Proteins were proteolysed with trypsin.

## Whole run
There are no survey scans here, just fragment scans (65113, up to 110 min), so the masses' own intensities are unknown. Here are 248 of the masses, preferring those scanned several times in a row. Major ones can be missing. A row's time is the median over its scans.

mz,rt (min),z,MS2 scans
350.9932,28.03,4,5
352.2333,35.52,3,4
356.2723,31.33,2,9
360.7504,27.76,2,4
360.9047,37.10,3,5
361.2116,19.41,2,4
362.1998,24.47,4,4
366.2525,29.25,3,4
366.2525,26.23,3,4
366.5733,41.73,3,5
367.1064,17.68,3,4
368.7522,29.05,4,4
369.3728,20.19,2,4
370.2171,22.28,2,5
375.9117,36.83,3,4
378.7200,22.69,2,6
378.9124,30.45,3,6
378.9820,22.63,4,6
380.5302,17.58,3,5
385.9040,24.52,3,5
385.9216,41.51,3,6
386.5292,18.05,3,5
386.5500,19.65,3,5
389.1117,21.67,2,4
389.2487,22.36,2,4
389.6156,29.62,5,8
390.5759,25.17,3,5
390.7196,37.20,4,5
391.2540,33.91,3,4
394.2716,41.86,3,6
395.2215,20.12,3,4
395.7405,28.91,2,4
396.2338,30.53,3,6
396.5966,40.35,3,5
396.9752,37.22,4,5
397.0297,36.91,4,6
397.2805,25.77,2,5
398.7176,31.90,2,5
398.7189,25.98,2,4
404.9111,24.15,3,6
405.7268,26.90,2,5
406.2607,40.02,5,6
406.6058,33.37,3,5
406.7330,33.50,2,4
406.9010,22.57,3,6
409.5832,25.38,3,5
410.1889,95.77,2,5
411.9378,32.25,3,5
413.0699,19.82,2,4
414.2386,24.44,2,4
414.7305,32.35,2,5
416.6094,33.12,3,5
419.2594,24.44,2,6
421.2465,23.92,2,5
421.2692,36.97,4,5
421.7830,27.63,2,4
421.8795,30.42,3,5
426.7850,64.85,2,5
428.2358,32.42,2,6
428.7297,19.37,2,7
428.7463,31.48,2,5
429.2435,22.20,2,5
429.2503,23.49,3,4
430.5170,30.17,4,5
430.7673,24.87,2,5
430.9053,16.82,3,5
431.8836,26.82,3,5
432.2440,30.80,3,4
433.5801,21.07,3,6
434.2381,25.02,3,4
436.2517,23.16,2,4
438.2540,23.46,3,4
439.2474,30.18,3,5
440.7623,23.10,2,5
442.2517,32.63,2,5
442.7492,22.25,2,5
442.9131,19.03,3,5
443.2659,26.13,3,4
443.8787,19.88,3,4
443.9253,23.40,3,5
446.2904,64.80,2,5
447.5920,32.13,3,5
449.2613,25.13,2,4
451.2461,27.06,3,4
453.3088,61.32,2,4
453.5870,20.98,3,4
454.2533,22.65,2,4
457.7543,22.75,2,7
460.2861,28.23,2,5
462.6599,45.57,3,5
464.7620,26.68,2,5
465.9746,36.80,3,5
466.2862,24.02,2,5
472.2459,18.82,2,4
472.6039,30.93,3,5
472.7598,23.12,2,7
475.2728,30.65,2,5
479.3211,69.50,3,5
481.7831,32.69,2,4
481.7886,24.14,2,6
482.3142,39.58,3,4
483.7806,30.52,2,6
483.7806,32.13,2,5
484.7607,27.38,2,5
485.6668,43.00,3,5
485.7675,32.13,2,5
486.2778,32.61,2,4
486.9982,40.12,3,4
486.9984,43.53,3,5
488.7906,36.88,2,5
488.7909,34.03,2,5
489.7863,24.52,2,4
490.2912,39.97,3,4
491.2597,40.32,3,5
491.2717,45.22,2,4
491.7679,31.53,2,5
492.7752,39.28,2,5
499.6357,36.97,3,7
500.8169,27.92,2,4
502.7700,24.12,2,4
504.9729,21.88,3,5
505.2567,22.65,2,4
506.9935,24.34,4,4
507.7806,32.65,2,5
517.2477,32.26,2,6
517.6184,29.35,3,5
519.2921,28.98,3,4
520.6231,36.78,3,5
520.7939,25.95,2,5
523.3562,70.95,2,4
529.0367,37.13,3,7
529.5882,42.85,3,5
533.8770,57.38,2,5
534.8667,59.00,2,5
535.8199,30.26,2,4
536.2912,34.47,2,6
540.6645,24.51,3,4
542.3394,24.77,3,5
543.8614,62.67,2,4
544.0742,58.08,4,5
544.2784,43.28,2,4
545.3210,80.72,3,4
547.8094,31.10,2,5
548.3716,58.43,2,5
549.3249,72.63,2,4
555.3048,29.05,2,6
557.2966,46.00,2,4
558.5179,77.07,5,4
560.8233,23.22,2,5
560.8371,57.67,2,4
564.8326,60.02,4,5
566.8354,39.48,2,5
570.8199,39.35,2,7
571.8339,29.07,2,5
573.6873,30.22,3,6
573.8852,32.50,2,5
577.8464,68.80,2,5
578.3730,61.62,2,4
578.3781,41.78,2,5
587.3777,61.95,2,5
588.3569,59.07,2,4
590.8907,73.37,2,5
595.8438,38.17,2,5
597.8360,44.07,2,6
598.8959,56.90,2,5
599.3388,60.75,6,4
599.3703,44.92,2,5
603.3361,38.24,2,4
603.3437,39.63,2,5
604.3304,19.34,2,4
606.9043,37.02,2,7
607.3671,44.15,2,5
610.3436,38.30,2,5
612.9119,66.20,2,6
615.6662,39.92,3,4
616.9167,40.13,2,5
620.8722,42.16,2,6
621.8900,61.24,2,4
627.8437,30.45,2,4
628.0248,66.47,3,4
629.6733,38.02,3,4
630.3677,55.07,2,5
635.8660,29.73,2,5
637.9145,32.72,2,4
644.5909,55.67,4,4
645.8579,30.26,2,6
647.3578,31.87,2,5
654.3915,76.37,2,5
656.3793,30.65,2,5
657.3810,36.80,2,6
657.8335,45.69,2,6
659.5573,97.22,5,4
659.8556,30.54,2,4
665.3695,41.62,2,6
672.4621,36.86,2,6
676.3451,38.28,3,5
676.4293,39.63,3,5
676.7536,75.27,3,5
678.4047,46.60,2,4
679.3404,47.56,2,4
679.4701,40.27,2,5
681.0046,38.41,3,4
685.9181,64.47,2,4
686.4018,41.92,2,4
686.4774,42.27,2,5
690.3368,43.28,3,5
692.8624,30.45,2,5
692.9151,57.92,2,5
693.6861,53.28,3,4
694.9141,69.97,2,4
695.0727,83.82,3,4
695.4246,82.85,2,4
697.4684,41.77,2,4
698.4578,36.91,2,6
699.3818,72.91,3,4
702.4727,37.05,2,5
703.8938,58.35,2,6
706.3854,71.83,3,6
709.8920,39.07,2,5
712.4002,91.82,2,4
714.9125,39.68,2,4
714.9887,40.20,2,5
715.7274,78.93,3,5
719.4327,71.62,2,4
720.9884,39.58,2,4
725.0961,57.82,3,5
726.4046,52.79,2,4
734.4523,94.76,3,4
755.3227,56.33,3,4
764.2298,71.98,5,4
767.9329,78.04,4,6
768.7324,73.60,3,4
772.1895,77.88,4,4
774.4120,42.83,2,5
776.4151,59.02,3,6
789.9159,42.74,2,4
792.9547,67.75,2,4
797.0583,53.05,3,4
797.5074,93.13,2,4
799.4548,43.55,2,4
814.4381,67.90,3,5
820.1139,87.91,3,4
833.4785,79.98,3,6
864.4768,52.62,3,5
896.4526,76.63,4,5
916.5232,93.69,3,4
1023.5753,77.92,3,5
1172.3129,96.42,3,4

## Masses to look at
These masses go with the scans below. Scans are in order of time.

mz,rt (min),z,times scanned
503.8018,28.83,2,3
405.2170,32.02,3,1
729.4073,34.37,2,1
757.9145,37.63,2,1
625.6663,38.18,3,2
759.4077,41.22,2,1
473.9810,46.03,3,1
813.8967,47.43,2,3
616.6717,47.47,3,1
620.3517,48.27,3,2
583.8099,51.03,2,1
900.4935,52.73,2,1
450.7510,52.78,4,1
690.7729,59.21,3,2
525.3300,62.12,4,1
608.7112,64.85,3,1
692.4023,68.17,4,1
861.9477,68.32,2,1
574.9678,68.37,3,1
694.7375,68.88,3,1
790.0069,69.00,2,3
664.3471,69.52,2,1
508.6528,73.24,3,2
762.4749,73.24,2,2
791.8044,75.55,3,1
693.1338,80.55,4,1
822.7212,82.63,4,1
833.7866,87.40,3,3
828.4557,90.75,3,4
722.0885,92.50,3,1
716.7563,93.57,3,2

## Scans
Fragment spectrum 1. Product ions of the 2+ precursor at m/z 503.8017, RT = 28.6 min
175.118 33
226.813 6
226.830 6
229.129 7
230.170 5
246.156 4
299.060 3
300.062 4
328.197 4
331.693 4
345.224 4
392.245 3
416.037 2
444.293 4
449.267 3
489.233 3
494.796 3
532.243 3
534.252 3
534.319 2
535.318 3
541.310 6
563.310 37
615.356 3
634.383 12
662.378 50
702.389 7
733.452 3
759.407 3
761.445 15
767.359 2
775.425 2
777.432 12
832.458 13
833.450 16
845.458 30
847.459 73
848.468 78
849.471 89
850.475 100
Potential peptides:
1. (tmtpro)-SGNVVAR, probability 99%
Interpreted peaks:
175.118 33 y1
226.813 6 ?
226.830 6 ?
229.129 7 y2-NH3
230.170 5 ?
246.156 4 y2
299.060 3 ?
300.062 4 ?
328.197 4 y3-NH3
331.693 4 ?
345.224 4 y3
392.245 3 b1
416.037 2 ?
444.293 4 y4
449.267 3 b2
489.233 3 ?
494.796 3 p-H2O^2+
532.243 3 ?
534.252 3 ?
534.319 2 ?
535.318 3 a3
541.310 6 y5-NH3
563.310 37 b3
615.356 3 y6
634.383 12 a4
662.378 50 b4
702.389 7 ?
733.452 3 a5
759.407 3 ?
761.445 15 b5
767.359 2 ?
775.425 2 ?
777.432 12 ?
832.458 13 ?
833.450 16 ?
845.458 30 ?
847.459 73 ?
848.468 78 ?
849.471 89 ?
850.475 100 ?

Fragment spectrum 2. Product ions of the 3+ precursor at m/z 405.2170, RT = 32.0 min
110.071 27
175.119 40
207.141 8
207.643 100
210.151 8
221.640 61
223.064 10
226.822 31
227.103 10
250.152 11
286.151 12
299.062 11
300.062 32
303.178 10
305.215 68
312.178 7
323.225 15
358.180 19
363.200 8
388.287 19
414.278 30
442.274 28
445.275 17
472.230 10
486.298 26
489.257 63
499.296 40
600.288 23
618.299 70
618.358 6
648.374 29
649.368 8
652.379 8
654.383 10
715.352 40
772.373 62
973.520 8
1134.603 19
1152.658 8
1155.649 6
Potential peptides:
1. (tmtpro)-HGPEWQR, probability 99%
Interpreted peaks:
110.071 27 imm. H
175.119 40 y1
207.141 8 ?
207.643 100 ?
210.151 8 ?
221.640 61 b1^2+
223.064 10 ?
226.822 31 ?
227.103 10 internal-PE
250.152 11 b2^2+
286.151 12 y2-NH3
299.062 11 ?
300.062 32 ?
303.178 10 y2
305.215 68 tag ion
312.178 7 ?
323.225 15 ?
358.180 19 y5^2+
363.200 8 b4^2+
388.287 19 ?
414.278 30 a1
442.274 28 b1
445.275 17 ?
472.230 10 y3-NH3
486.298 26 ?
489.257 63 y3
499.296 40 b2
600.288 23 y4-H2O
618.299 70 y4
618.358 6 ?
648.374 29 ?
649.368 8 ?
652.379 8 ?
654.383 10 ?
715.352 40 y5
772.373 62 y6
973.520 8 ?
1134.603 19 ?
1152.658 8 ?
1155.649 6 ?

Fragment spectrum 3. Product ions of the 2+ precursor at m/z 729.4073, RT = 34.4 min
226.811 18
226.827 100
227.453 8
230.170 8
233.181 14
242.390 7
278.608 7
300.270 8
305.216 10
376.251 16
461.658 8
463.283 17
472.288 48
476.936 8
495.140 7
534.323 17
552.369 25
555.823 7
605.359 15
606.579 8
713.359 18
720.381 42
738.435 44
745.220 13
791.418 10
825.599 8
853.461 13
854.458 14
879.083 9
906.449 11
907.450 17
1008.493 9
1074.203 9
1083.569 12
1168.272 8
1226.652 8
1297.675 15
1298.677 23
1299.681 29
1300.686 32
Potential peptides:
1. (tmtpro)-ASAAN(deam)ADTK(tmtpro), probability 99%
Interpreted peaks:
226.811 18 ?
226.827 100 ?
227.453 8 ?
230.170 8 ?
233.181 14 ?
242.390 7 ?
278.608 7 ?
300.270 8 ?
305.216 10 tag ion
376.251 16 b1
461.658 8 ?
463.283 17 b2
472.288 48 ?
476.936 8 ?
495.140 7 ?
534.323 17 b3
552.369 25 y2
555.823 7 ?
605.359 15 b4
606.579 8 ?
713.359 18 ?
720.381 42 b5
738.435 44 y4
745.220 13 ?
791.418 10 b6
825.599 8 ?
853.461 13 y5
854.458 14 y5 isotope
879.083 9 ?
906.449 11 b7
907.450 17 ?
1008.493 9 ?
1074.203 9 ?
1083.569 12 ?
1168.272 8 ?
1226.652 8 ?
1297.675 15 ?
1298.677 23 ?
1299.681 29 ?
1300.686 32 ?

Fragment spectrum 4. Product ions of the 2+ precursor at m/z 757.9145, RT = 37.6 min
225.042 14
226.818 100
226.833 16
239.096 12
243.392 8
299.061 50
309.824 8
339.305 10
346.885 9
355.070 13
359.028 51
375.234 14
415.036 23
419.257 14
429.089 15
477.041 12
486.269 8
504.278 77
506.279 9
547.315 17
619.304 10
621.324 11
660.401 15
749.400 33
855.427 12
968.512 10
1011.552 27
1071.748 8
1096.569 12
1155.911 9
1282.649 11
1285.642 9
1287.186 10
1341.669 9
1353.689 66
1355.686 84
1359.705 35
Potential peptides:
1. (tmtpro)-NQLVHDETVR, probability 99%
Interpreted peaks:
225.042 14 ?
226.818 100 ?
226.833 16 ?
239.096 12 ?
243.392 8 ?
299.061 50 ?
309.824 8 ?
339.305 10 ?
346.885 9 ?
355.070 13 ?
359.028 51 ?
375.234 14 y3
415.036 23 ?
419.257 14 b1
429.089 15 ?
477.041 12 ?
486.269 8 y4-H2O
504.278 77 y4
506.279 9 b6^2+
547.315 17 b2
619.304 10 y5
621.324 11 b8^2+
660.401 15 b3
749.400 33 p-NH3^2+
855.427 12 y7
968.512 10 y8
1011.552 27 b6
1071.748 8 ?
1096.569 12 y9
1155.911 9 ?
1282.649 11 ?
1285.642 9 ?
1287.186 10 ?
1341.669 9 ?
1353.689 66 ?
1355.686 84 ?
1359.705 35 ?

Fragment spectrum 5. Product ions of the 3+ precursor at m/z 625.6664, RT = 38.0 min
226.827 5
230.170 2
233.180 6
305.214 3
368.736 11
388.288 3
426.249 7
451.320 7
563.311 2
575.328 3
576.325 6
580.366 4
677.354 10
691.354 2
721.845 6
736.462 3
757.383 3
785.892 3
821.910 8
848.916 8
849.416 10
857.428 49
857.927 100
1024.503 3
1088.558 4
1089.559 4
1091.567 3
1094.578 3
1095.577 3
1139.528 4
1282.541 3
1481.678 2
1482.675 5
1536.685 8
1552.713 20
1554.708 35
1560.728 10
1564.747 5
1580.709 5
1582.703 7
Potential peptides:
1. (tmtpro)-GGSGNFAEDREK(tmtpro), probability 90%
Interpreted peaks:
226.827 5 ?
230.170 2 ?
233.180 6 ?
305.214 3 tag ion
368.736 11 y3^2+
388.288 3 ?
426.249 7 y4^2+
451.320 7 y1
563.311 2 b4
575.328 3 ?
576.325 6 ?
580.366 4 y2
677.354 10 b5
691.354 2 ?
721.845 6 ?
736.462 3 y3
757.383 3 y11^2+
785.892 3 ?
821.910 8 ?
848.916 8 ?
849.416 10 ?
857.428 49 ?
857.927 100 ?
1024.503 3 b8
1088.558 4 ?
1089.559 4 ?
1091.567 3 ?
1094.578 3 ?
1095.577 3 ?
1139.528 4 b9
1282.541 3 ?
1481.678 2 ?
1482.675 5 ?
1536.685 8 ?
1552.713 20 ?
1554.708 35 ?
1560.728 10 ?
1564.747 5 ?
1580.709 5 ?
1582.703 7 ?

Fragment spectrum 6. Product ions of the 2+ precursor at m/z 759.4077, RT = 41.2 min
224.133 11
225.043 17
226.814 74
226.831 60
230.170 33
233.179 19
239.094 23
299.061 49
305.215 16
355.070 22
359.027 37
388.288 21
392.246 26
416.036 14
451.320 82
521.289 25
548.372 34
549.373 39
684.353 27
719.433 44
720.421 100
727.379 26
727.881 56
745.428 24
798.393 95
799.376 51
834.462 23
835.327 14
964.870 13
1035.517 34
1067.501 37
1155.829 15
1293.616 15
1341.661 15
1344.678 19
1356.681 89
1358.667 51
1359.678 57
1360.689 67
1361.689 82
Potential peptides:
1. (tmtpro)-SEYNPGN(deam)K(tmtpro), probability 80%
2. (tmtpro)-SEYN(deam)PGNK(tmtpro), probability 20%
Positional isomers that this scan does not fully resolve.
Interpreted peaks for the leading candidate:
224.133 11 ?
225.043 17 ?
226.814 74 ?
226.831 60 ?
230.170 33 ?
233.179 19 ?
239.094 23 ?
299.061 49 ?
305.215 16 tag ion
355.070 22 ?
359.027 37 ?
388.288 21 ?
392.246 26 b1
416.036 14 ?
451.320 82 y1
521.289 25 b2
548.372 34 ?
549.373 39 ?
684.353 27 b3
719.433 44 ?
720.421 100 y4
727.379 26 ?
727.881 56 ?
745.428 24 ?
798.393 95 b4
799.376 51 ?
834.462 23 y5
835.327 14 ?
964.870 13 ?
1035.517 34 ?
1067.501 37 b7
1155.829 15 ?
1293.616 15 ?
1341.661 15 ?
1344.678 19 ?
1356.681 89 ?
1358.667 51 ?
1359.678 57 ?
1360.689 67 ?
1361.689 82 ?

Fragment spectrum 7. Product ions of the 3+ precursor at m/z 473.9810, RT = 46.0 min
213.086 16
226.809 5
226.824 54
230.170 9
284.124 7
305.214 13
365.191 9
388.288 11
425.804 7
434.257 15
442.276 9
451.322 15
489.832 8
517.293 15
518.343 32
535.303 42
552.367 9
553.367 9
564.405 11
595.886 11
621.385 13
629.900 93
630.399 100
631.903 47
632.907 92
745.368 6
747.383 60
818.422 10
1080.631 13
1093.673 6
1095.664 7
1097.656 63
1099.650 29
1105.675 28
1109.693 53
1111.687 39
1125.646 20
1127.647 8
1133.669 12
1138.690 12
Potential peptides:
1. (tmtpro)-LK(tmtpro)QGPIR, probability 85%
2. none of these, probability 15%
Interpreted peaks:
213.086 16 ?
226.809 5 ?
226.824 54 ?
230.170 9 ?
284.124 7 ?
305.214 13 tag ion
365.191 9 ?
388.288 11 ?
425.804 7 b2^2+
434.257 15 ?
442.276 9 y4
451.322 15 ?
489.832 8 b3^2+
517.293 15 ?
518.343 32 b4^2+
535.303 42 ?
552.367 9 ?
553.367 9 ?
564.405 11 ?
595.886 11 ?
621.385 13 ?
629.900 93 ?
630.399 100 ?
631.903 47 ?
632.907 92 ?
745.368 6 ?
747.383 60 ?
818.422 10 ?
1080.631 13 ?
1093.673 6 ?
1095.664 7 ?
1097.656 63 ?
1099.650 29 ?
1105.675 28 ?
1109.693 53 ?
1111.687 39 ?
1125.646 20 ?
1127.647 8 ?
1133.669 12 ?
1138.690 12 ?

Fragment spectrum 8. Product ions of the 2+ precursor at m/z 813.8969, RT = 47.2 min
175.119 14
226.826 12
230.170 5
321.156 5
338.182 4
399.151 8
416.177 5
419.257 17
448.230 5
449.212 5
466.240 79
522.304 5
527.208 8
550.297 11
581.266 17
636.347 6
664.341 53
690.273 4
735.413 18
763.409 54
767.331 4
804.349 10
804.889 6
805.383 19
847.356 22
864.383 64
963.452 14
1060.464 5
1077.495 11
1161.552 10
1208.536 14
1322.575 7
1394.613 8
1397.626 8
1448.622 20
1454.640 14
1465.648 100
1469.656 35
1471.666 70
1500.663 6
Potential peptides:
1. (tmtpro)-NMNVPGEDQYR, probability 99%
Interpreted peaks:
175.119 14 y1
226.826 12 ?
230.170 5 ?
321.156 5 y2-NH3
338.182 4 y2
399.151 8 internal-PGED
416.177 5 ?
419.257 17 b1
448.230 5 y3-H2O
449.212 5 y3-NH3
466.240 79 y3
522.304 5 a2
527.208 8 internal-PGEDQ
550.297 11 b2
581.266 17 y4
636.347 6 a3
664.341 53 b3
690.273 4 internal-PGEDQY
735.413 18 a4
763.409 54 b4
767.331 4 y6
804.349 10 ?
804.889 6 p-H2O^2+
805.383 19 p-NH3^2+
847.356 22 y7-NH3
864.383 64 y7
963.452 14 y8
1060.464 5 y9-NH3
1077.495 11 y9
1161.552 10 b8
1208.536 14 y10
1322.575 7 ?
1394.613 8 ?
1397.626 8 ?
1448.622 20 ?
1454.640 14 ?
1465.648 100 ?
1469.656 35 ?
1471.666 70 ?
1500.663 6 ?

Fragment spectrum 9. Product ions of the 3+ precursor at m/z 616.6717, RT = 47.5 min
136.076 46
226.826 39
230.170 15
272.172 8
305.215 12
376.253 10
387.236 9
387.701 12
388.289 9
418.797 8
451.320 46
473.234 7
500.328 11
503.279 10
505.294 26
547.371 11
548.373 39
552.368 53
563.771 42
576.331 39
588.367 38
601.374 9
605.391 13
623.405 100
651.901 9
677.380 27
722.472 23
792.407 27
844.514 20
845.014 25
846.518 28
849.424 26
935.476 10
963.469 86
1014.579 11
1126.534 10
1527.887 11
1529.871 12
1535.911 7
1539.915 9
Potential peptides:
1. (tmtpro)-AEATDGNYVATK(tmtpro), probability 99%
Interpreted peaks:
136.076 46 imm. Y
226.826 39 ?
230.170 15 ?
272.172 8 ?
305.215 12 tag ion
376.253 10 b1
387.236 9 ?
387.701 12 ?
388.289 9 ?
418.797 8 ?
451.320 46 y1
473.234 7 ?
500.328 11 ?
503.279 10 ?
505.294 26 b2
547.371 11 ?
548.373 39 ?
552.368 53 y2
563.771 42 ?
576.331 39 b3
588.367 38 ?
601.374 9 ?
605.391 13 y3-H2O
623.405 100 y3
651.901 9 ?
677.380 27 b4
722.472 23 y4
792.407 27 b5
844.514 20 ?
845.014 25 ?
846.518 28 ?
849.424 26 b6
935.476 10 a7
963.469 86 b7
1014.579 11 ?
1126.534 10 b8
1527.887 11 ?
1529.871 12 ?
1535.911 7 ?
1539.915 9 ?

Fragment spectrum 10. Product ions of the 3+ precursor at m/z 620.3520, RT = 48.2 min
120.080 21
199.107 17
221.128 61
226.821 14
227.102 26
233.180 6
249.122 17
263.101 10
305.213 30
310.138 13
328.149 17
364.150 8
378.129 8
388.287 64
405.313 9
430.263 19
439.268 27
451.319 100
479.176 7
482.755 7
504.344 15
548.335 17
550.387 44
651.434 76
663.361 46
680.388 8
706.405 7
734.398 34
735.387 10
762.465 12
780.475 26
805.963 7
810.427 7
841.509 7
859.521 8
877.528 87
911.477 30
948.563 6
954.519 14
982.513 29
Potential peptides:
1. TFDDK(tmtpro)APETVK(tmtpro), probability 99%
Interpreted peaks:
120.080 21 imm. F
199.107 17 internal-PE-CO
221.128 61 a2
226.821 14 ?
227.102 26 internal-PE
233.180 6 ?
249.122 17 b2
263.101 10 internal-FD
305.213 30 tag ion
310.138 13 internal-PET-H2O
328.149 17 internal-PET
364.150 8 b3
378.129 8 internal-FDD
388.287 64 ?
405.313 9 ?
430.263 19 y5-H2O^2+
439.268 27 y5^2+
451.319 100 y1
479.176 7 b4
482.755 7 b6-H2O^2+
504.344 15 internal-K(tmtpro)A
548.335 17 internal-DK(tmtpro)
550.387 44 y2
651.434 76 y3
663.361 46 internal-DDK(tmtpro)
680.388 8 ?
706.405 7 ?
734.398 34 internal-DDK(tmtpro)A
735.387 10 ?
762.465 12 y4-H2O
780.475 26 y4
805.963 7 y9^2+
810.427 7 internal-FDDK(tmtpro)
841.509 7 ?
859.521 8 y5-H2O
877.528 87 y5
911.477 30 b5
948.563 6 y6
954.519 14 a6
982.513 29 b6

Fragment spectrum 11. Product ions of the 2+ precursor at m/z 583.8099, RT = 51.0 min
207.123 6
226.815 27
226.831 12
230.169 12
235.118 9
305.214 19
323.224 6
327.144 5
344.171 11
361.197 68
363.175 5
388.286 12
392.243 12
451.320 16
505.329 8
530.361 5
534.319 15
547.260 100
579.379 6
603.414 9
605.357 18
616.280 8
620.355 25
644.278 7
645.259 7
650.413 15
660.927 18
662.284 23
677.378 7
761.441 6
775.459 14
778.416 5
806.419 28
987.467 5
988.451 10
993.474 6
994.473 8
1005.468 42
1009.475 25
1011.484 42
Potential peptides:
1. (tmtpro)-SLN(deam)GEWR, probability 98%
Interpreted peaks:
207.123 6 ?
226.815 27 ?
226.831 12 ?
230.169 12 ?
235.118 9 ?
305.214 19 tag ion
323.224 6 ?
327.144 5 ?
344.171 11 y2-NH3
361.197 68 y2
363.175 5 ?
388.286 12 ?
392.243 12 b1
451.320 16 ?
505.329 8 b2
530.361 5 ?
534.319 15 ?
547.260 100 y4
579.379 6 ?
603.414 9 ?
605.357 18 ?
616.280 8 ?
620.355 25 b3
644.278 7 y5-H2O
645.259 7 y5-NH3
650.413 15 ?
660.927 18 ?
662.284 23 y5
677.378 7 b4
761.441 6 ?
775.459 14 ?
778.416 5 ?
806.419 28 b5
987.467 5 ?
988.451 10 ?
993.474 6 ?
994.473 8 ?
1005.468 42 ?
1009.475 25 ?
1011.484 42 ?

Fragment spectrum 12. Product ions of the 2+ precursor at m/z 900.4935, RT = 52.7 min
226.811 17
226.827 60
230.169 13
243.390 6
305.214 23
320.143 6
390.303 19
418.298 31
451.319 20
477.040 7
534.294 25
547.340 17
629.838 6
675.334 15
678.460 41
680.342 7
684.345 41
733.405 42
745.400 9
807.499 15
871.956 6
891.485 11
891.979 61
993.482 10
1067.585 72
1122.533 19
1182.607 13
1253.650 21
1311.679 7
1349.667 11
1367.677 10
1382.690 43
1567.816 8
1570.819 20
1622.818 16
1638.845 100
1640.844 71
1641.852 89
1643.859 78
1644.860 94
Potential peptides:
1. (tmtpro)-IEADMEEARK(tmtpro), probability 99%
Interpreted peaks:
226.811 17 ?
226.827 60 ?
230.169 13 ?
243.390 6 ?
305.214 23 tag ion
320.143 6 ?
390.303 19 a1
418.298 31 b1
451.319 20 y1
477.040 7 ?
534.294 25 y6^2+
547.340 17 b2
629.838 6 ?
675.334 15 b9^2+
678.460 41 y3
680.342 7 ?
684.345 41 ?
733.405 42 b4
745.400 9 ?
807.499 15 y4
871.956 6 ?
891.485 11 p-H2O^2+
891.979 61 p-NH3^2+
993.482 10 b6
1067.585 72 y6
1122.533 19 b7
1182.607 13 y7
1253.650 21 y8
1311.679 7 ?
1349.667 11 b9
1367.677 10 ?
1382.690 43 y9
1567.816 8 ?
1570.819 20 ?
1622.818 16 ?
1638.845 100 ?
1640.844 71 ?
1641.852 89 ?
1643.859 78 ?
1644.860 94 ?

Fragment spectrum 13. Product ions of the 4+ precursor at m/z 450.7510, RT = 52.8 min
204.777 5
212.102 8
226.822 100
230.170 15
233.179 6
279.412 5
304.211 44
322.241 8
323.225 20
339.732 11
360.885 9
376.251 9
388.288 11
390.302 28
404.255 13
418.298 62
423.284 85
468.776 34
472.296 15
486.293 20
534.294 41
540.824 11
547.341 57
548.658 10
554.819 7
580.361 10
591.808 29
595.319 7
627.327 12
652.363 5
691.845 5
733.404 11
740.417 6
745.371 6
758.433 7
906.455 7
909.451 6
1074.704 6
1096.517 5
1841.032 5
The same neutral mass as scan 12, in a different charge state and at about the same time. The peaks in common include that scan's b1, b2, b4 and y6^2+.
Potential peptides:
1. (tmtpro)-IEADMEEARK(tmtpro), probability 99%
Interpreted peaks:
204.777 5 ?
212.102 8 ?
226.822 100 y3^3+
230.170 15 ?
233.179 6 ?
279.412 5 ?
304.211 44 y2^2+
322.241 8 ?
323.225 20 ?
339.732 11 y3^2+
360.885 9 ?
376.251 9 ?
388.288 11 ?
390.302 28 a1
404.255 13 y4^2+
418.298 62 b1
423.284 85 ?
468.776 34 y5^2+
472.296 15 ?
486.293 20 ?
534.294 41 y6^2+
540.824 11 ?
547.341 57 b2
548.658 10 ?
554.819 7 ?
580.361 10 ?
591.808 29 y7^2+
595.319 7 ?
627.327 12 y8^2+
652.363 5 ?
691.845 5 y9^2+
733.404 11 b4
740.417 6 ?
745.371 6 ?
758.433 7 ?
906.455 7 ?
909.451 6 ?
1074.704 6 ?
1096.517 5 ?
1841.032 5 ?

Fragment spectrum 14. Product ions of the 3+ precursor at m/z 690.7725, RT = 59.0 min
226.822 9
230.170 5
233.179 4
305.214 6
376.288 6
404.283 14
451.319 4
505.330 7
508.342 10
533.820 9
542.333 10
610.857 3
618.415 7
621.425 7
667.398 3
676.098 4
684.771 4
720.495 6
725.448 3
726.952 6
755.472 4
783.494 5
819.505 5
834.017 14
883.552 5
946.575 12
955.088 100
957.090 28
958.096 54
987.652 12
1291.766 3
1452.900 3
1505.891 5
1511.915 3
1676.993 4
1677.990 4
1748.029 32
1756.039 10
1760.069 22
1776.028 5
Potential peptides:
1. (tmtpro)-VTIHTARPGIVIGK(tmtpro), probability 99%
Interpreted peaks:
226.822 9 ?
230.170 5 ?
233.179 4 ?
305.214 6 tag ion
376.288 6 a1
404.283 14 b1
451.319 4 y1
505.330 7 b2
508.342 10 y2
533.820 9 b7-NH3^2+
542.333 10 b7^2+
610.857 3 b9-NH3^2+
618.415 7 b3
621.425 7 y3
667.398 3 b10-NH3^2+
676.098 4 ?
684.771 4 p-H2O^3+
720.495 6 y4
725.448 3 b11^2+
726.952 6 y11^2+
755.472 4 b4
783.494 5 y12^2+
819.505 5 ?
834.017 14 y13^2+
883.552 5 ?
946.575 12 ?
955.088 100 ?
957.090 28 ?
958.096 54 ?
987.652 12 y7
1291.766 3 ?
1452.900 3 y11
1505.891 5 ?
1511.915 3 ?
1676.993 4 ?
1677.990 4 ?
1748.029 32 ?
1756.039 10 ?
1760.069 22 ?
1776.028 5 ?

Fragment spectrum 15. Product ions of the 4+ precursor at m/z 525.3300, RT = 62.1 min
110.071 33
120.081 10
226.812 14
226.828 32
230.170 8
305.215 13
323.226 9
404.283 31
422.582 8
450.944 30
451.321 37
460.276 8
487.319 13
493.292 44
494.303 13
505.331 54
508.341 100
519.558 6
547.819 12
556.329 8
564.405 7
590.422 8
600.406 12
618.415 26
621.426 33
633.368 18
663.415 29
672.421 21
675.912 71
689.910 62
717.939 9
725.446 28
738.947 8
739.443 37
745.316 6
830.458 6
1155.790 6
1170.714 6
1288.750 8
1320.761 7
Against scan 14, the neutral mass is about 28.00 Da heavier. Shared peaks include scan 14's b1, b2, b3, y1, y2 and y3. Moved by the same mass, divided by the ion's charge: that scan's b7^2+ to 556.329, b11^2+ to 739.443.
Potential peptides:
1. (tmtpro)-VTIHT(fo)ARPGIVIGK(tmtpro), probability 85%
2. none of these, probability 15%
Interpreted peaks:
110.071 33 imm. H
120.081 10 ?
226.812 14 ?
226.828 32 ?
230.170 8 ?
305.215 13 tag ion
323.226 9 ?
404.283 31 b1
422.582 8 b9^3+
450.944 30 ?
451.321 37 y1
460.276 8 b10^3+
487.319 13 b2-H2O
493.292 44 ?
494.303 13 y11^3+
505.331 54 b2
508.341 100 y2
519.558 6 ?
547.819 12 b7-NH3^2+
556.329 8 b7^2+
564.405 7 ?
590.422 8 a3
600.406 12 b3-H2O
618.415 26 b3
621.426 33 y3
633.368 18 b9^2+
663.415 29 y10-H2O^2+
672.421 21 y10^2+
675.912 71 ?
689.910 62 b10^2+
717.939 9 ?
725.446 28 ?
738.947 8 ?
739.443 37 b11^2+
745.316 6 ?
830.458 6 ?
1155.790 6 ?
1170.714 6 ?
1288.750 8 ?
1320.761 7 ?

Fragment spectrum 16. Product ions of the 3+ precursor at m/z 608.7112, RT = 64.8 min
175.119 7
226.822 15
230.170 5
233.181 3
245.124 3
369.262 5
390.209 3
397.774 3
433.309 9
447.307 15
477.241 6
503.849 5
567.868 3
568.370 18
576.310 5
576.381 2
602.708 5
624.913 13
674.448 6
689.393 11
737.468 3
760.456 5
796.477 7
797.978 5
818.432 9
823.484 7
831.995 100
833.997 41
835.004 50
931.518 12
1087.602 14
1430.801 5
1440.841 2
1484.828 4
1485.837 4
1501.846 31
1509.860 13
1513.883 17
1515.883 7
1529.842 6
Potential peptides:
1. (tmtpro)-K(tmtpro)GVIEIVSGASR, probability 99%
Interpreted peaks:
175.119 7 y1
226.822 15 ?
230.170 5 ?
233.181 3 ?
245.124 3 y2-NH3
369.262 5 b1^2+
390.209 3 y4
397.774 3 b2^2+
433.309 9 ?
447.307 15 b3^2+
477.241 6 y5
503.849 5 b4^2+
567.868 3 ?
568.370 18 b5^2+
576.310 5 y6
576.381 2 ?
602.708 5 p-H2O^3+
624.913 13 b6^2+
674.448 6 b7^2+
689.393 11 y7
737.468 3 b9-H2O^2+
760.456 5 ?
796.477 7 ?
797.978 5 ?
818.432 9 y8
823.484 7 ?
831.995 100 ?
833.997 41 ?
835.004 50 ?
931.518 12 y9
1087.602 14 y11
1430.801 5 ?
1440.841 2 ?
1484.828 4 ?
1485.837 4 ?
1501.846 31 ?
1509.860 13 ?
1513.883 17 ?
1515.883 7 ?
1529.842 6 ?

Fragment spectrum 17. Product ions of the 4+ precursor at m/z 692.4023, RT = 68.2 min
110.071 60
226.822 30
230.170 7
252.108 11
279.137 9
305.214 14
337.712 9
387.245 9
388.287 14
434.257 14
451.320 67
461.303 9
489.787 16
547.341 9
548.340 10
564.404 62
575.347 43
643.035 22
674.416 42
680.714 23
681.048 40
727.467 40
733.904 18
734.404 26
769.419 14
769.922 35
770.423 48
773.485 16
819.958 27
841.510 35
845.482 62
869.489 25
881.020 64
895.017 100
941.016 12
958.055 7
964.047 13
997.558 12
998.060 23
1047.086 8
Potential peptides:
1. (tmtpro)-GVNVVLTTGRPYAGVHNYLK(tmtpro), probability 99%
Interpreted peaks:
110.071 60 imm. H
226.822 30 ?
230.170 7 ?
252.108 11 internal-HN
279.137 9 ?
305.214 14 tag ion
337.712 9 ?
387.245 9 ?
388.287 14 ?
434.257 14 ?
451.320 67 y1
461.303 9 b2
489.787 16 y5^2+
547.341 9 ?
548.340 10 ?
564.404 62 y2
575.347 43 b3
643.035 22 ?
674.416 42 b4
680.714 23 b17^3+
681.048 40 b17^3+ isotope
727.467 40 y3
733.904 18 ?
734.404 26 ?
769.419 14 ?
769.922 35 ?
770.423 48 ?
773.485 16 b5
819.958 27 ?
841.510 35 y4
845.482 62 b14^2+
869.489 25 ?
881.020 64 ?
895.017 100 b15^2+
941.016 12 y14^2+
958.055 7 ?
964.047 13 ?
997.558 12 y15^2+
998.060 23 y15^2+ isotope
1047.086 8 y16^2+

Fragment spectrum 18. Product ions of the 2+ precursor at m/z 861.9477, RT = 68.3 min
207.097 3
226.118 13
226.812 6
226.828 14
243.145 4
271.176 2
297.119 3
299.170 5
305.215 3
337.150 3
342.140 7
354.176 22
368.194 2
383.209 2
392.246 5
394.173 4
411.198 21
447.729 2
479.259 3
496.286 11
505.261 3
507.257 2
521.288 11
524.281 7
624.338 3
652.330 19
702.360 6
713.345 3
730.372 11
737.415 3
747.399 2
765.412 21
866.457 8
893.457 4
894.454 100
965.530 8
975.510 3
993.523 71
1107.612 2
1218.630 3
Potential peptides:
1. (tmtpro)-SEMLEVPQQGIST, probability 99%
Interpreted peaks:
207.097 3 y2
226.118 13 internal-PQ
226.812 6 ?
226.828 14 ?
243.145 4 ?
271.176 2 ?
297.119 3 ?
299.170 5 internal-QGI
305.215 3 tag ion
337.150 3 ?
342.140 7 ?
354.176 22 internal-PQQ
368.194 2 ?
383.209 2 ?
392.246 5 b1
394.173 4 ?
411.198 21 internal-PQQG
447.729 2 ?
479.259 3 ?
496.286 11 ?
505.261 3 y5
507.257 2 ?
521.288 11 b2
524.281 7 internal-PQQGI
624.338 3 a3
652.330 19 b3
702.360 6 ?
713.345 3 y7-NH3
730.372 11 y7
737.415 3 a4
747.399 2 b4-H2O
765.412 21 b4
866.457 8 a5
893.457 4 ?
894.454 100 b5
965.530 8 a6
975.510 3 b6-H2O
993.523 71 b6
1107.612 2 ?
1218.630 3 b8

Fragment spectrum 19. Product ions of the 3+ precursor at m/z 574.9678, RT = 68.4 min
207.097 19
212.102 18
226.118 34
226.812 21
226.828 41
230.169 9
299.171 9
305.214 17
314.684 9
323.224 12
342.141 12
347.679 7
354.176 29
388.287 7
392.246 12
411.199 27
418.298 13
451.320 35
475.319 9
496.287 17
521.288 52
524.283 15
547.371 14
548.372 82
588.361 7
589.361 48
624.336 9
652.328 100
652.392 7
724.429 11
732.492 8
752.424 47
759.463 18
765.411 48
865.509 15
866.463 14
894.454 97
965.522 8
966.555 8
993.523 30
The same neutral mass as scan 18, at another charge and at about the same time. Shared peaks include scan 18's b1, b2, b3, b4, b5, b6 and y2.
Potential peptides:
1. (tmtpro)-SEMLEVPQQGIST, probability 99%
Interpreted peaks:
207.097 19 y2
212.102 18 ?
226.118 34 ?
226.812 21 ?
226.828 41 ?
230.169 9 ?
299.171 9 internal-QGI
305.214 17 tag ion
314.684 9 ?
323.224 12 ?
342.141 12 ?
347.679 7 ?
354.176 29 internal-PQQ
388.287 7 ?
392.246 12 b1
411.199 27 internal-PQQG
418.298 13 ?
451.320 35 ?
475.319 9 ?
496.287 17 ?
521.288 52 b2
524.283 15 internal-PQQGI
547.371 14 ?
548.372 82 ?
588.361 7 ?
589.361 48 ?
624.336 9 a3
652.328 100 b3
652.392 7 ?
724.429 11 ?
732.492 8 ?
752.424 47 ?
759.463 18 ?
765.411 48 b4
865.509 15 ?
866.463 14 a5
894.454 97 b5
965.522 8 a6
966.555 8 ?
993.523 30 b6
Further peaks fit a co-eluting peptide: (tmtpro)-LGNYLTPNPK(tmtpro)/3 at m/z 575.68, with y1 (451.320); b2 (475.319); y2 (548.372); b3 (589.361); b4 (752.424); y4 (759.463); b5 (865.509); b6 (966.555)

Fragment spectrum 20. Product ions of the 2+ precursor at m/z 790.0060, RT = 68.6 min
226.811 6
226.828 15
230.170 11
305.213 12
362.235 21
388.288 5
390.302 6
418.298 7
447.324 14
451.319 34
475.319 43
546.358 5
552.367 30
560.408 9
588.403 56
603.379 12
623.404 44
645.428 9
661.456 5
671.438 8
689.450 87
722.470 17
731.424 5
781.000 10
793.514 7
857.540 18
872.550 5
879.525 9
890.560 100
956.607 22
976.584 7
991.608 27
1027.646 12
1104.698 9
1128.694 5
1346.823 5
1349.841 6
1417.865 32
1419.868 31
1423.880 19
Potential peptides:
1. (tmtpro)-GLLTPAVATK(tmtpro), probability 99%
Interpreted peaks:
226.811 6 ?
226.828 15 ?
230.170 11 ?
305.213 12 tag ion
362.235 21 b1
388.288 5 ?
390.302 6 ?
418.298 7 ?
447.324 14 a2
451.319 34 y1
475.319 43 b2
546.358 5 ?
552.367 30 y2
560.408 9 a3
588.403 56 b3
603.379 12 ?
623.404 44 y3
645.428 9 ?
661.456 5 a4
671.438 8 b4-H2O
689.450 87 b4
722.470 17 y4
731.424 5 ?
781.000 10 p-H2O^2+
793.514 7 y5
857.540 18 b6
872.550 5 y6-H2O
879.525 9 ?
890.560 100 y6
956.607 22 b7
976.584 7 ?
991.608 27 y7
1027.646 12 b8
1104.698 9 y8
1128.694 5 b9
1346.823 5 ?
1349.841 6 ?
1417.865 32 ?
1419.868 31 ?
1423.880 19 ?

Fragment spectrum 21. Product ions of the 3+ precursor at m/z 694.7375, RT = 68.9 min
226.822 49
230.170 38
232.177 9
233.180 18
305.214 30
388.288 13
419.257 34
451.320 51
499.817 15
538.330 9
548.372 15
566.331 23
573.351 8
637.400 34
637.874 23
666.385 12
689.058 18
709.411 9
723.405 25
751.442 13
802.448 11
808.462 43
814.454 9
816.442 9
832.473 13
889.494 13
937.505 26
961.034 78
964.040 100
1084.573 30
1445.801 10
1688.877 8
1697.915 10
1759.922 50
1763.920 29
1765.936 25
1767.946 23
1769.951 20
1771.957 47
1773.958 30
Potential peptides:
1. (tmtpro)-NFK(tmtpro)FEGNWK(tmtpro), probability 99%
Interpreted peaks:
226.822 49 ?
230.170 38 ?
232.177 9 ?
233.180 18 ?
305.214 30 tag ion
388.288 13 ?
419.257 34 b1
451.320 51 y1
499.817 15 b3^2+
538.330 9 a2
548.372 15 ?
566.331 23 b2
573.351 8 b4^2+
637.400 34 y2
637.874 23 b5^2+
666.385 12 b6^2+
689.058 18 p-NH3^3+
709.411 9 ?
723.405 25 b7^2+
751.442 13 y3
802.448 11 ?
808.462 43 y4
814.454 9 ?
816.442 9 b8^2+
832.473 13 y8^2+
889.494 13 ?
937.505 26 y5
961.034 78 ?
964.040 100 ?
1084.573 30 y6
1445.801 10 b7
1688.877 8 ?
1697.915 10 ?
1759.922 50 ?
1763.920 29 ?
1765.936 25 ?
1767.946 23 ?
1769.951 20 ?
1771.957 47 ?
1773.958 30 ?

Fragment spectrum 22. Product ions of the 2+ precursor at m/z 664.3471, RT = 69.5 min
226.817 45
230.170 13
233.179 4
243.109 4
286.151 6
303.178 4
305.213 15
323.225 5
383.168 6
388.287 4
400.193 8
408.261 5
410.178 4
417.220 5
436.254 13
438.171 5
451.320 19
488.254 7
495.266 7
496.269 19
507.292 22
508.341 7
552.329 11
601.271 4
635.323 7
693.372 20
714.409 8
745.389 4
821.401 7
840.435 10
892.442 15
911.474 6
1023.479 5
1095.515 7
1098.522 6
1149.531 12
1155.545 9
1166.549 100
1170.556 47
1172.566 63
Potential peptides:
1. (tmtpro)-MAWFANQR, probability 99%
Interpreted peaks:
226.817 45 ?
230.170 13 ?
233.179 4 ?
243.109 4 ?
286.151 6 y2-NH3
303.178 4 y2
305.213 15 tag ion
323.225 5 ?
383.168 6 ?
388.287 4 ?
400.193 8 y3-NH3
408.261 5 a1
410.178 4 ?
417.220 5 y3
436.254 13 b1
438.171 5 ?
451.320 19 ?
488.254 7 y4
495.266 7 ?
496.269 19 ?
507.292 22 b2
508.341 7 ?
552.329 11 ?
601.271 4 ?
635.323 7 y5
693.372 20 b3
714.409 8 ?
745.389 4 ?
821.401 7 y6
840.435 10 b4
892.442 15 y7
911.474 6 b5
1023.479 5 ?
1095.515 7 ?
1098.522 6 ?
1149.531 12 ?
1155.545 9 ?
1166.549 100 ?
1170.556 47 ?
1172.566 63 ?

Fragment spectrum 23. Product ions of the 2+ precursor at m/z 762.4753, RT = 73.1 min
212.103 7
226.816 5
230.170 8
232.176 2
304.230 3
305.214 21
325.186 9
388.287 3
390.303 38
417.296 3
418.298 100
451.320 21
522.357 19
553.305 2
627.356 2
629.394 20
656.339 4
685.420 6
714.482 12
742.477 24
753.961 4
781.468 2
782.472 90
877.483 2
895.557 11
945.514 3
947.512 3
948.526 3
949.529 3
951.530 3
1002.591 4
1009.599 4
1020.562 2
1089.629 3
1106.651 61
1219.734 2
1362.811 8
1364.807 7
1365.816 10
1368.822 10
Potential peptides:
1. (tmtpro)-LPNLPYAK(tmtpro), probability 99%
Interpreted peaks:
212.103 7 internal-PN
226.816 5 ?
230.170 8 ?
232.176 2 ?
304.230 3 ?
305.214 21 tag ion
325.186 9 internal-PNL
388.287 3 ?
390.303 38 a1
417.296 3 ?
418.298 100 b1
451.320 21 y1
522.357 19 y2
553.305 2 ?
627.356 2 ?
629.394 20 b3
656.339 4 internal-PNLPYA
685.420 6 y3
714.482 12 a4
742.477 24 b4
753.961 4 p-NH3^2+
781.468 2 ?
782.472 90 y4
877.483 2 ?
895.557 11 y5
945.514 3 ?
947.512 3 ?
948.526 3 ?
949.529 3 ?
951.530 3 ?
1002.591 4 b6
1009.599 4 y6
1020.562 2 ?
1089.629 3 y7-NH3
1106.651 61 y7
1219.734 2 ?
1362.811 8 ?
1364.807 7 ?
1365.816 10 ?
1368.822 10 ?

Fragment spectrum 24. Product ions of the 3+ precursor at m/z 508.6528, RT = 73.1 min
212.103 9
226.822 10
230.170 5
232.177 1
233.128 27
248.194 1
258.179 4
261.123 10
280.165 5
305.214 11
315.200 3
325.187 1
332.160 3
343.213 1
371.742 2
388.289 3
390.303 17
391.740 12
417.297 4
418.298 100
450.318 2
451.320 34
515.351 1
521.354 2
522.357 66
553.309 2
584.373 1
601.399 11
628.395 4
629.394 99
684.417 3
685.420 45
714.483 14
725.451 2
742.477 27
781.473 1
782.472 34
The same neutral mass as scan 23, at another charge and at about the same time. Shared peaks include that scan's b1, b3, b4, y1, y2, y3 and y4.
Potential peptides:
1. (tmtpro)-LPNLPYAK(tmtpro), probability 99%
Interpreted peaks:
212.103 9 internal-PN
226.822 10 ?
230.170 5 ?
232.177 1 ?
233.128 27 internal-PY-CO
248.194 1 ?
258.179 4 ?
261.123 10 internal-PY
280.165 5 ?
305.214 11 tag ion
315.200 3 ?
325.187 1 internal-PNL
332.160 3 internal-PYA
343.213 1 y3^2+
371.742 2 ?
388.289 3 ?
390.303 17 a1
391.740 12 y4^2+
417.297 4 ?
418.298 100 b1
450.318 2 ?
451.320 34 y1
515.351 1 b2
521.354 2 ?
522.357 66 y2
553.309 2 ?
584.373 1 ?
601.399 11 a3
628.395 4 ?
629.394 99 b3
684.417 3 ?
685.420 45 y3
714.483 14 a4
725.451 2 b4-NH3
742.477 27 b4
781.473 1 ?
782.472 34 y4

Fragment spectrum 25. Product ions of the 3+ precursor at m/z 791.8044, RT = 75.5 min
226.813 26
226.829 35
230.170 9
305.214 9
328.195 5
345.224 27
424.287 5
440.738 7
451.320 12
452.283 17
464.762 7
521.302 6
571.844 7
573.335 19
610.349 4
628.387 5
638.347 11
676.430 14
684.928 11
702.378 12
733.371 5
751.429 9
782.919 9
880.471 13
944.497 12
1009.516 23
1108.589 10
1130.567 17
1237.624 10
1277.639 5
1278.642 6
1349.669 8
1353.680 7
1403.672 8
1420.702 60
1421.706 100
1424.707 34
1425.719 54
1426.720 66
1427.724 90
Potential peptides:
1. (tmtpro)-QK(tmtpro)NYILYYDLK(tmtpro), probability 90%
Interpreted peaks:
226.813 26 ?
226.829 35 ?
230.170 9 ?
305.214 9 tag ion
328.195 5 ?
345.224 27 ?
424.287 5 b2-H2O^2+
440.738 7 ?
451.320 12 y1
452.283 17 ?
464.762 7 ?
521.302 6 ?
571.844 7 b4^2+
573.335 19 ?
610.349 4 ?
628.387 5 b5^2+
638.347 11 ?
676.430 14 ?
684.928 11 b6^2+
702.378 12 ?
733.371 5 ?
751.429 9 ?
782.919 9 ?
880.471 13 ?
944.497 12 ?
1009.516 23 ?
1108.589 10 ?
1130.567 17 ?
1237.624 10 ?
1277.639 5 ?
1278.642 6 ?
1349.669 8 ?
1353.680 7 ?
1403.672 8 ?
1420.702 60 ?
1421.706 100 ?
1424.707 34 ?
1425.719 54 ?
1426.720 66 ?
1427.724 90 ?
Further peaks fit a co-eluting peptide: (tmtpro)-FGEIEEVELGR/2 at m/z 791.42, with y3 (345.224); y5 (573.335); b3 (638.347); y6 (702.378); b4 (751.429); b5 (880.471); b6 (1009.516); b7 (1108.589); y10 (1130.567); b8 (1237.624)

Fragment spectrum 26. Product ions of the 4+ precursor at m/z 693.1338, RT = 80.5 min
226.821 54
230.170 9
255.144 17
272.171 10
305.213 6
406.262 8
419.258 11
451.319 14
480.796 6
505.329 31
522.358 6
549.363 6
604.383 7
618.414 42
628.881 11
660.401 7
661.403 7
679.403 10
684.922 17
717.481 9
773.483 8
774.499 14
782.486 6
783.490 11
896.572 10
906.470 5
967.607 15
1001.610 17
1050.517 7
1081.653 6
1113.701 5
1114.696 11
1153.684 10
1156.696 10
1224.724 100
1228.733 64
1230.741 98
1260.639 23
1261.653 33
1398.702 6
Potential peptides:
1. (tmtpro)-TVLVGNAAQTLHPIAGQGFNLGMR, probability 90%
Interpreted peaks:
226.821 54 ?
230.170 9 ?
255.144 17 ?
272.171 10 ?
305.213 6 tag ion
406.262 8 b1
419.258 11 ?
451.319 14 ?
480.796 6 ?
505.329 31 b2
522.358 6 ?
549.363 6 ?
604.383 7 ?
618.414 42 b3
628.881 11 ?
660.401 7 ?
661.403 7 ?
679.403 10 ?
684.922 17 ?
717.481 9 b4
773.483 8 ?
774.499 14 b5
782.486 6 ?
783.490 11 ?
896.572 10 ?
906.470 5 ?
967.607 15 ?
1001.610 17 ?
1050.517 7 y10
1081.653 6 ?
1113.701 5 ?
1114.696 11 ?
1153.684 10 ?
1156.696 10 ?
1224.724 100 ?
1228.733 64 ?
1230.741 98 ?
1260.639 23 y12
1261.653 33 y12 isotope
1398.702 6 ?

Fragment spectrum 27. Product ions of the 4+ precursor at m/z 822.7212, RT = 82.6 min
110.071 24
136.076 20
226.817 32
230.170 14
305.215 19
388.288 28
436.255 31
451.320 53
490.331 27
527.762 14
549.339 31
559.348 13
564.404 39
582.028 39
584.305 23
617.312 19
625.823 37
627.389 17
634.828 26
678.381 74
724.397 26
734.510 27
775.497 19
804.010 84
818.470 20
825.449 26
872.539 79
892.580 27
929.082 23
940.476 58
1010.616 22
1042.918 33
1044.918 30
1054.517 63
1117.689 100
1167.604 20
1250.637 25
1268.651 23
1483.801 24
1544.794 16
Potential peptides:
1. (tmtpro)-MIEFDNLTYLHGK(tmtpro)PQGTGLLK(tmtpro), probability 99%
Interpreted peaks:
110.071 24 imm. H
136.076 20 imm. Y
226.817 32 ?
230.170 14 ?
305.215 19 tag ion
388.288 28 ?
436.255 31 b1
451.320 53 y1
490.331 27 internal-GK(tmtpro)
527.762 14 ?
549.339 31 b2
559.348 13 y8^2+
564.404 39 y2
582.028 39 y11^3+
584.305 23 ?
617.312 19 ?
625.823 37 ?
627.389 17 internal-HGK(tmtpro)
634.828 26 ?
678.381 74 b3
724.397 26 b13^3+
734.510 27 y4
775.497 19 y9^2+
804.010 84 y10^2+
818.470 20 p-NH3^4+
825.449 26 b4
872.539 79 y11^2+
892.580 27 y6
929.082 23 y12^2+
940.476 58 b5
1010.616 22 y13^2+
1042.918 33 ?
1044.918 30 ?
1054.517 63 b6
1117.689 100 y8
1167.604 20 b7
1250.637 25 b8-H2O
1268.651 23 b8
1483.801 24 ?
1544.794 16 b10

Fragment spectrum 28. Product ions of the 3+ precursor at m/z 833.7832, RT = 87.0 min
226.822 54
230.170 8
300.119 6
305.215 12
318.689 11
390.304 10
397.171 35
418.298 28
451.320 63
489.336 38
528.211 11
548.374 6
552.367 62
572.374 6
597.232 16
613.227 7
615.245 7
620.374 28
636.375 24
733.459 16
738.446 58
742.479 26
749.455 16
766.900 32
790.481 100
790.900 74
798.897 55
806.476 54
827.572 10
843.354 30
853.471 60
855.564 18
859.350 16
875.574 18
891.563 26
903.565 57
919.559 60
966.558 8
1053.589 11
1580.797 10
Potential peptides:
1. (tmtpro)-IAM(ox)LGIPPSDMSIDWTK(tmtpro), probability 70%
2. (tmtpro)-IAMLGIPPSDM(ox)SIDWTK(tmtpro), probability 25%
Positional isomers that this scan does not fully resolve.
Interpreted peaks for the leading candidate:
226.822 54 ?
230.170 8 ?
300.119 6 internal-PSD
305.215 12 tag ion
318.689 11 ?
390.304 10 a1
397.171 35 internal-PPSD
418.298 28 b1
451.320 63 y1
489.336 38 b2
528.211 11 internal-PPSDM
548.374 6 ?
552.367 62 y2
572.374 6 b3-CH4SO
597.232 16 ?
613.227 7 ?
615.245 7 internal-PPSDMS
620.374 28 ?
636.375 24 b3
733.459 16 ?
738.446 58 y3
742.479 26 b5-CH4SO
749.455 16 b4
766.900 32 ?
790.481 100 ?
790.900 74 y11^2+
798.897 55 ?
806.476 54 b5
827.572 10 ?
843.354 30 ?
853.471 60 y4
855.564 18 b6-CH4SO
859.350 16 ?
875.574 18 ?
891.563 26 a6
903.565 57 ?
919.559 60 b6
966.558 8 y5
1053.589 11 y6
1580.797 10 y11

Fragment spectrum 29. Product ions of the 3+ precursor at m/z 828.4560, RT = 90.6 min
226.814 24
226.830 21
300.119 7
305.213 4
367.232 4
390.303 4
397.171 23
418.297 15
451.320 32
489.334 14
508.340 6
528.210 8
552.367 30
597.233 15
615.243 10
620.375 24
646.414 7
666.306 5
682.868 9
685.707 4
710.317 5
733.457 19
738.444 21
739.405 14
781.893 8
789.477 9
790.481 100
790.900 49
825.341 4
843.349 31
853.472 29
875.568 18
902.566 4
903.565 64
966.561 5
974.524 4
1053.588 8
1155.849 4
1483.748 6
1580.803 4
Potential peptides:
1. (tmtpro)-IAMLGIPPSDMSIDWTK(tmtpro), probability 99%
Interpreted peaks:
226.814 24 ?
226.830 21 ?
300.119 7 internal-PSD
305.213 4 tag ion
367.232 4 ?
390.303 4 a1
397.171 23 internal-PPSD
418.297 15 b1
451.320 32 y1
489.334 14 b2
508.340 6 ?
528.210 8 internal-PPSDM
552.367 30 y2
597.233 15 ?
615.243 10 internal-PPSDMS
620.375 24 b3
646.414 7 ?
666.306 5 ?
682.868 9 ?
685.707 4 ?
710.317 5 ?
733.457 19 b4
738.444 21 y3
739.405 14 ?
781.893 8 y11-H2O^2+
789.477 9 ?
790.481 100 b5
790.900 49 y11^2+
825.341 4 ?
843.349 31 ?
853.472 29 y4
875.568 18 a6
902.566 4 ?
903.565 64 b6
966.561 5 y5
974.524 4 ?
1053.588 8 y6
1155.849 4 ?
1483.748 6 y10
1580.803 4 y11

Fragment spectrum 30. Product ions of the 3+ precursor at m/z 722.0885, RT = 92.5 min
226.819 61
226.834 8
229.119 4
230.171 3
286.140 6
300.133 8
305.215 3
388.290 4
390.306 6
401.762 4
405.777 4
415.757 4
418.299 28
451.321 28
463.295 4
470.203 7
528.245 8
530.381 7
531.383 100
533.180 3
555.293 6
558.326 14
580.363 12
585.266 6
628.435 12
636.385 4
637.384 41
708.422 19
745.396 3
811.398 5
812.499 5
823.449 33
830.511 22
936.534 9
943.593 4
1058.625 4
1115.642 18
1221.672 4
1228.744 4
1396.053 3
Potential peptides:
1. (tmtpro)-LLPW(ox)IDGLLDAGEK(tmtpro), probability 90%
Interpreted peaks:
226.819 61 ?
226.834 8 ?
229.119 4 internal-ID
230.171 3 ?
286.140 6 internal-IDG
300.133 8 internal-PW(ox)
305.215 3 tag ion
388.290 4 ?
390.306 6 a1
401.762 4 ?
405.777 4 ?
415.757 4 ?
418.299 28 b1
451.321 28 y1
463.295 4 ?
470.203 7 ?
528.245 8 internal-PW(ox)ID
530.381 7 ?
531.383 100 b2
533.180 3 ?
555.293 6 ?
558.326 14 ?
580.363 12 y2
585.266 6 internal-PW(ox)IDG
628.435 12 b3
636.385 4 ?
637.384 41 y3
708.422 19 y4
745.396 3 ?
811.398 5 ?
812.499 5 b4-H2O
823.449 33 y5
830.511 22 b4
936.534 9 y6
943.593 4 b5
1058.625 4 b6
1115.642 18 b7
1221.672 4 y9
1228.744 4 ?
1396.053 3 ?

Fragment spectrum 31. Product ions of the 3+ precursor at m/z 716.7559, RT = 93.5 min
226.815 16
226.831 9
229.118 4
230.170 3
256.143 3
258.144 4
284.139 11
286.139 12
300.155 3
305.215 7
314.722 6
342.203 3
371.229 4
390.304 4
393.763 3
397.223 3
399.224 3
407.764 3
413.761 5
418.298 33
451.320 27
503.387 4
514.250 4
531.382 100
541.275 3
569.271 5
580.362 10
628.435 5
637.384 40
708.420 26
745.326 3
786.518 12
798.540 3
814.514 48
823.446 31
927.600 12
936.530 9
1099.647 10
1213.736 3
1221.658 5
Against scan 30, the neutral mass is about 16.00 Da lighter. The peaks in common include scan 30's b3, y1, y2, y3, y4, y5, y6 and y9. Moved by the same mass: that scan's b4 to 814.514, b5 to 927.600, b7 to 1099.647.
Potential peptides:
1. (tmtpro)-LLPWIDGLLDAGEK(tmtpro), probability 99%
Interpreted peaks:
226.815 16 ?
226.831 9 ?
229.118 4 internal-ID
230.170 3 ?
256.143 3 internal-PW-CO
258.144 4 ?
284.139 11 internal-PW
286.139 12 internal-IDG
300.155 3 internal-LDA
305.215 7 tag ion
314.722 6 ?
342.203 3 internal-LLD
371.229 4 ?
390.304 4 a1
393.763 3 ?
397.223 3 internal-LPW
399.224 3 internal-IDGL
407.764 3 ?
413.761 5 ?
418.298 33 b1
451.320 27 y1
503.387 4 a2
514.250 4 ?
531.382 100 b2
541.275 3 ?
569.271 5 internal-PWIDG
580.362 10 y2
628.435 5 b3
637.384 40 y3
708.420 26 y4
745.326 3 ?
786.518 12 a4
798.540 3 ?
814.514 48 b4
823.446 31 y5
927.600 12 b5
936.530 9 y6
1099.647 10 b7
1213.736 3 ?
1221.658 5 y9

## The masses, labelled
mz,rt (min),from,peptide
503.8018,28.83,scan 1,(tmtpro)-SGNVVAR
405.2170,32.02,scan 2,(tmtpro)-HGPEWQR
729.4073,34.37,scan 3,(tmtpro)-ASAAN(deam)ADTK(tmtpro)
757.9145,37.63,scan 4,(tmtpro)-NQLVHDETVR
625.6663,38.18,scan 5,(tmtpro)-GGSGNFAEDREK(tmtpro)
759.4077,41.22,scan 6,(tmtpro)-SEYNPGN(deam)K(tmtpro) (site uncertain)
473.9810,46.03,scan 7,(tmtpro)-LK(tmtpro)QGPIR
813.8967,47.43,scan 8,(tmtpro)-NMNVPGEDQYR
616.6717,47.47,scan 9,(tmtpro)-AEATDGNYVATK(tmtpro)
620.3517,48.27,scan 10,TFDDK(tmtpro)APETVK(tmtpro)
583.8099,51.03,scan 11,(tmtpro)-SLN(deam)GEWR
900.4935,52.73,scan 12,(tmtpro)-IEADMEEARK(tmtpro)
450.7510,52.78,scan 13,(tmtpro)-IEADMEEARK(tmtpro)
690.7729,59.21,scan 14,(tmtpro)-VTIHTARPGIVIGK(tmtpro)
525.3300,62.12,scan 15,(tmtpro)-VTIHT(fo)ARPGIVIGK(tmtpro)
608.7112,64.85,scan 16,(tmtpro)-K(tmtpro)GVIEIVSGASR
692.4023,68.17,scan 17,(tmtpro)-GVNVVLTTGRPYAGVHNYLK(tmtpro)
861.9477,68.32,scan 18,(tmtpro)-SEMLEVPQQGIST
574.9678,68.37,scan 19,(tmtpro)-SEMLEVPQQGIST
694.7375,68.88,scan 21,(tmtpro)-NFK(tmtpro)FEGNWK(tmtpro)
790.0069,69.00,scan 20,(tmtpro)-GLLTPAVATK(tmtpro)
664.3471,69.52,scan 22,(tmtpro)-MAWFANQR
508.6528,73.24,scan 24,(tmtpro)-LPNLPYAK(tmtpro)
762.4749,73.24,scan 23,(tmtpro)-LPNLPYAK(tmtpro)
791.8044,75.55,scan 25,(tmtpro)-QK(tmtpro)NYILYYDLK(tmtpro)
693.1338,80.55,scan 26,(tmtpro)-TVLVGNAAQTLHPIAGQGFNLGMR
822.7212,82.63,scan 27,(tmtpro)-MIEFDNLTYLHGK(tmtpro)PQGTGLLK(tmtpro)
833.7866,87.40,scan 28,(tmtpro)-IAM(ox)LGIPPSDMSIDWTK(tmtpro) (site uncertain)
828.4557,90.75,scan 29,(tmtpro)-IAMLGIPPSDMSIDWTK(tmtpro)
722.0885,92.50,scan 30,(tmtpro)-LLPW(ox)IDGLLDAGEK(tmtpro)
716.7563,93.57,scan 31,(tmtpro)-LLPWIDGLLDAGEK(tmtpro)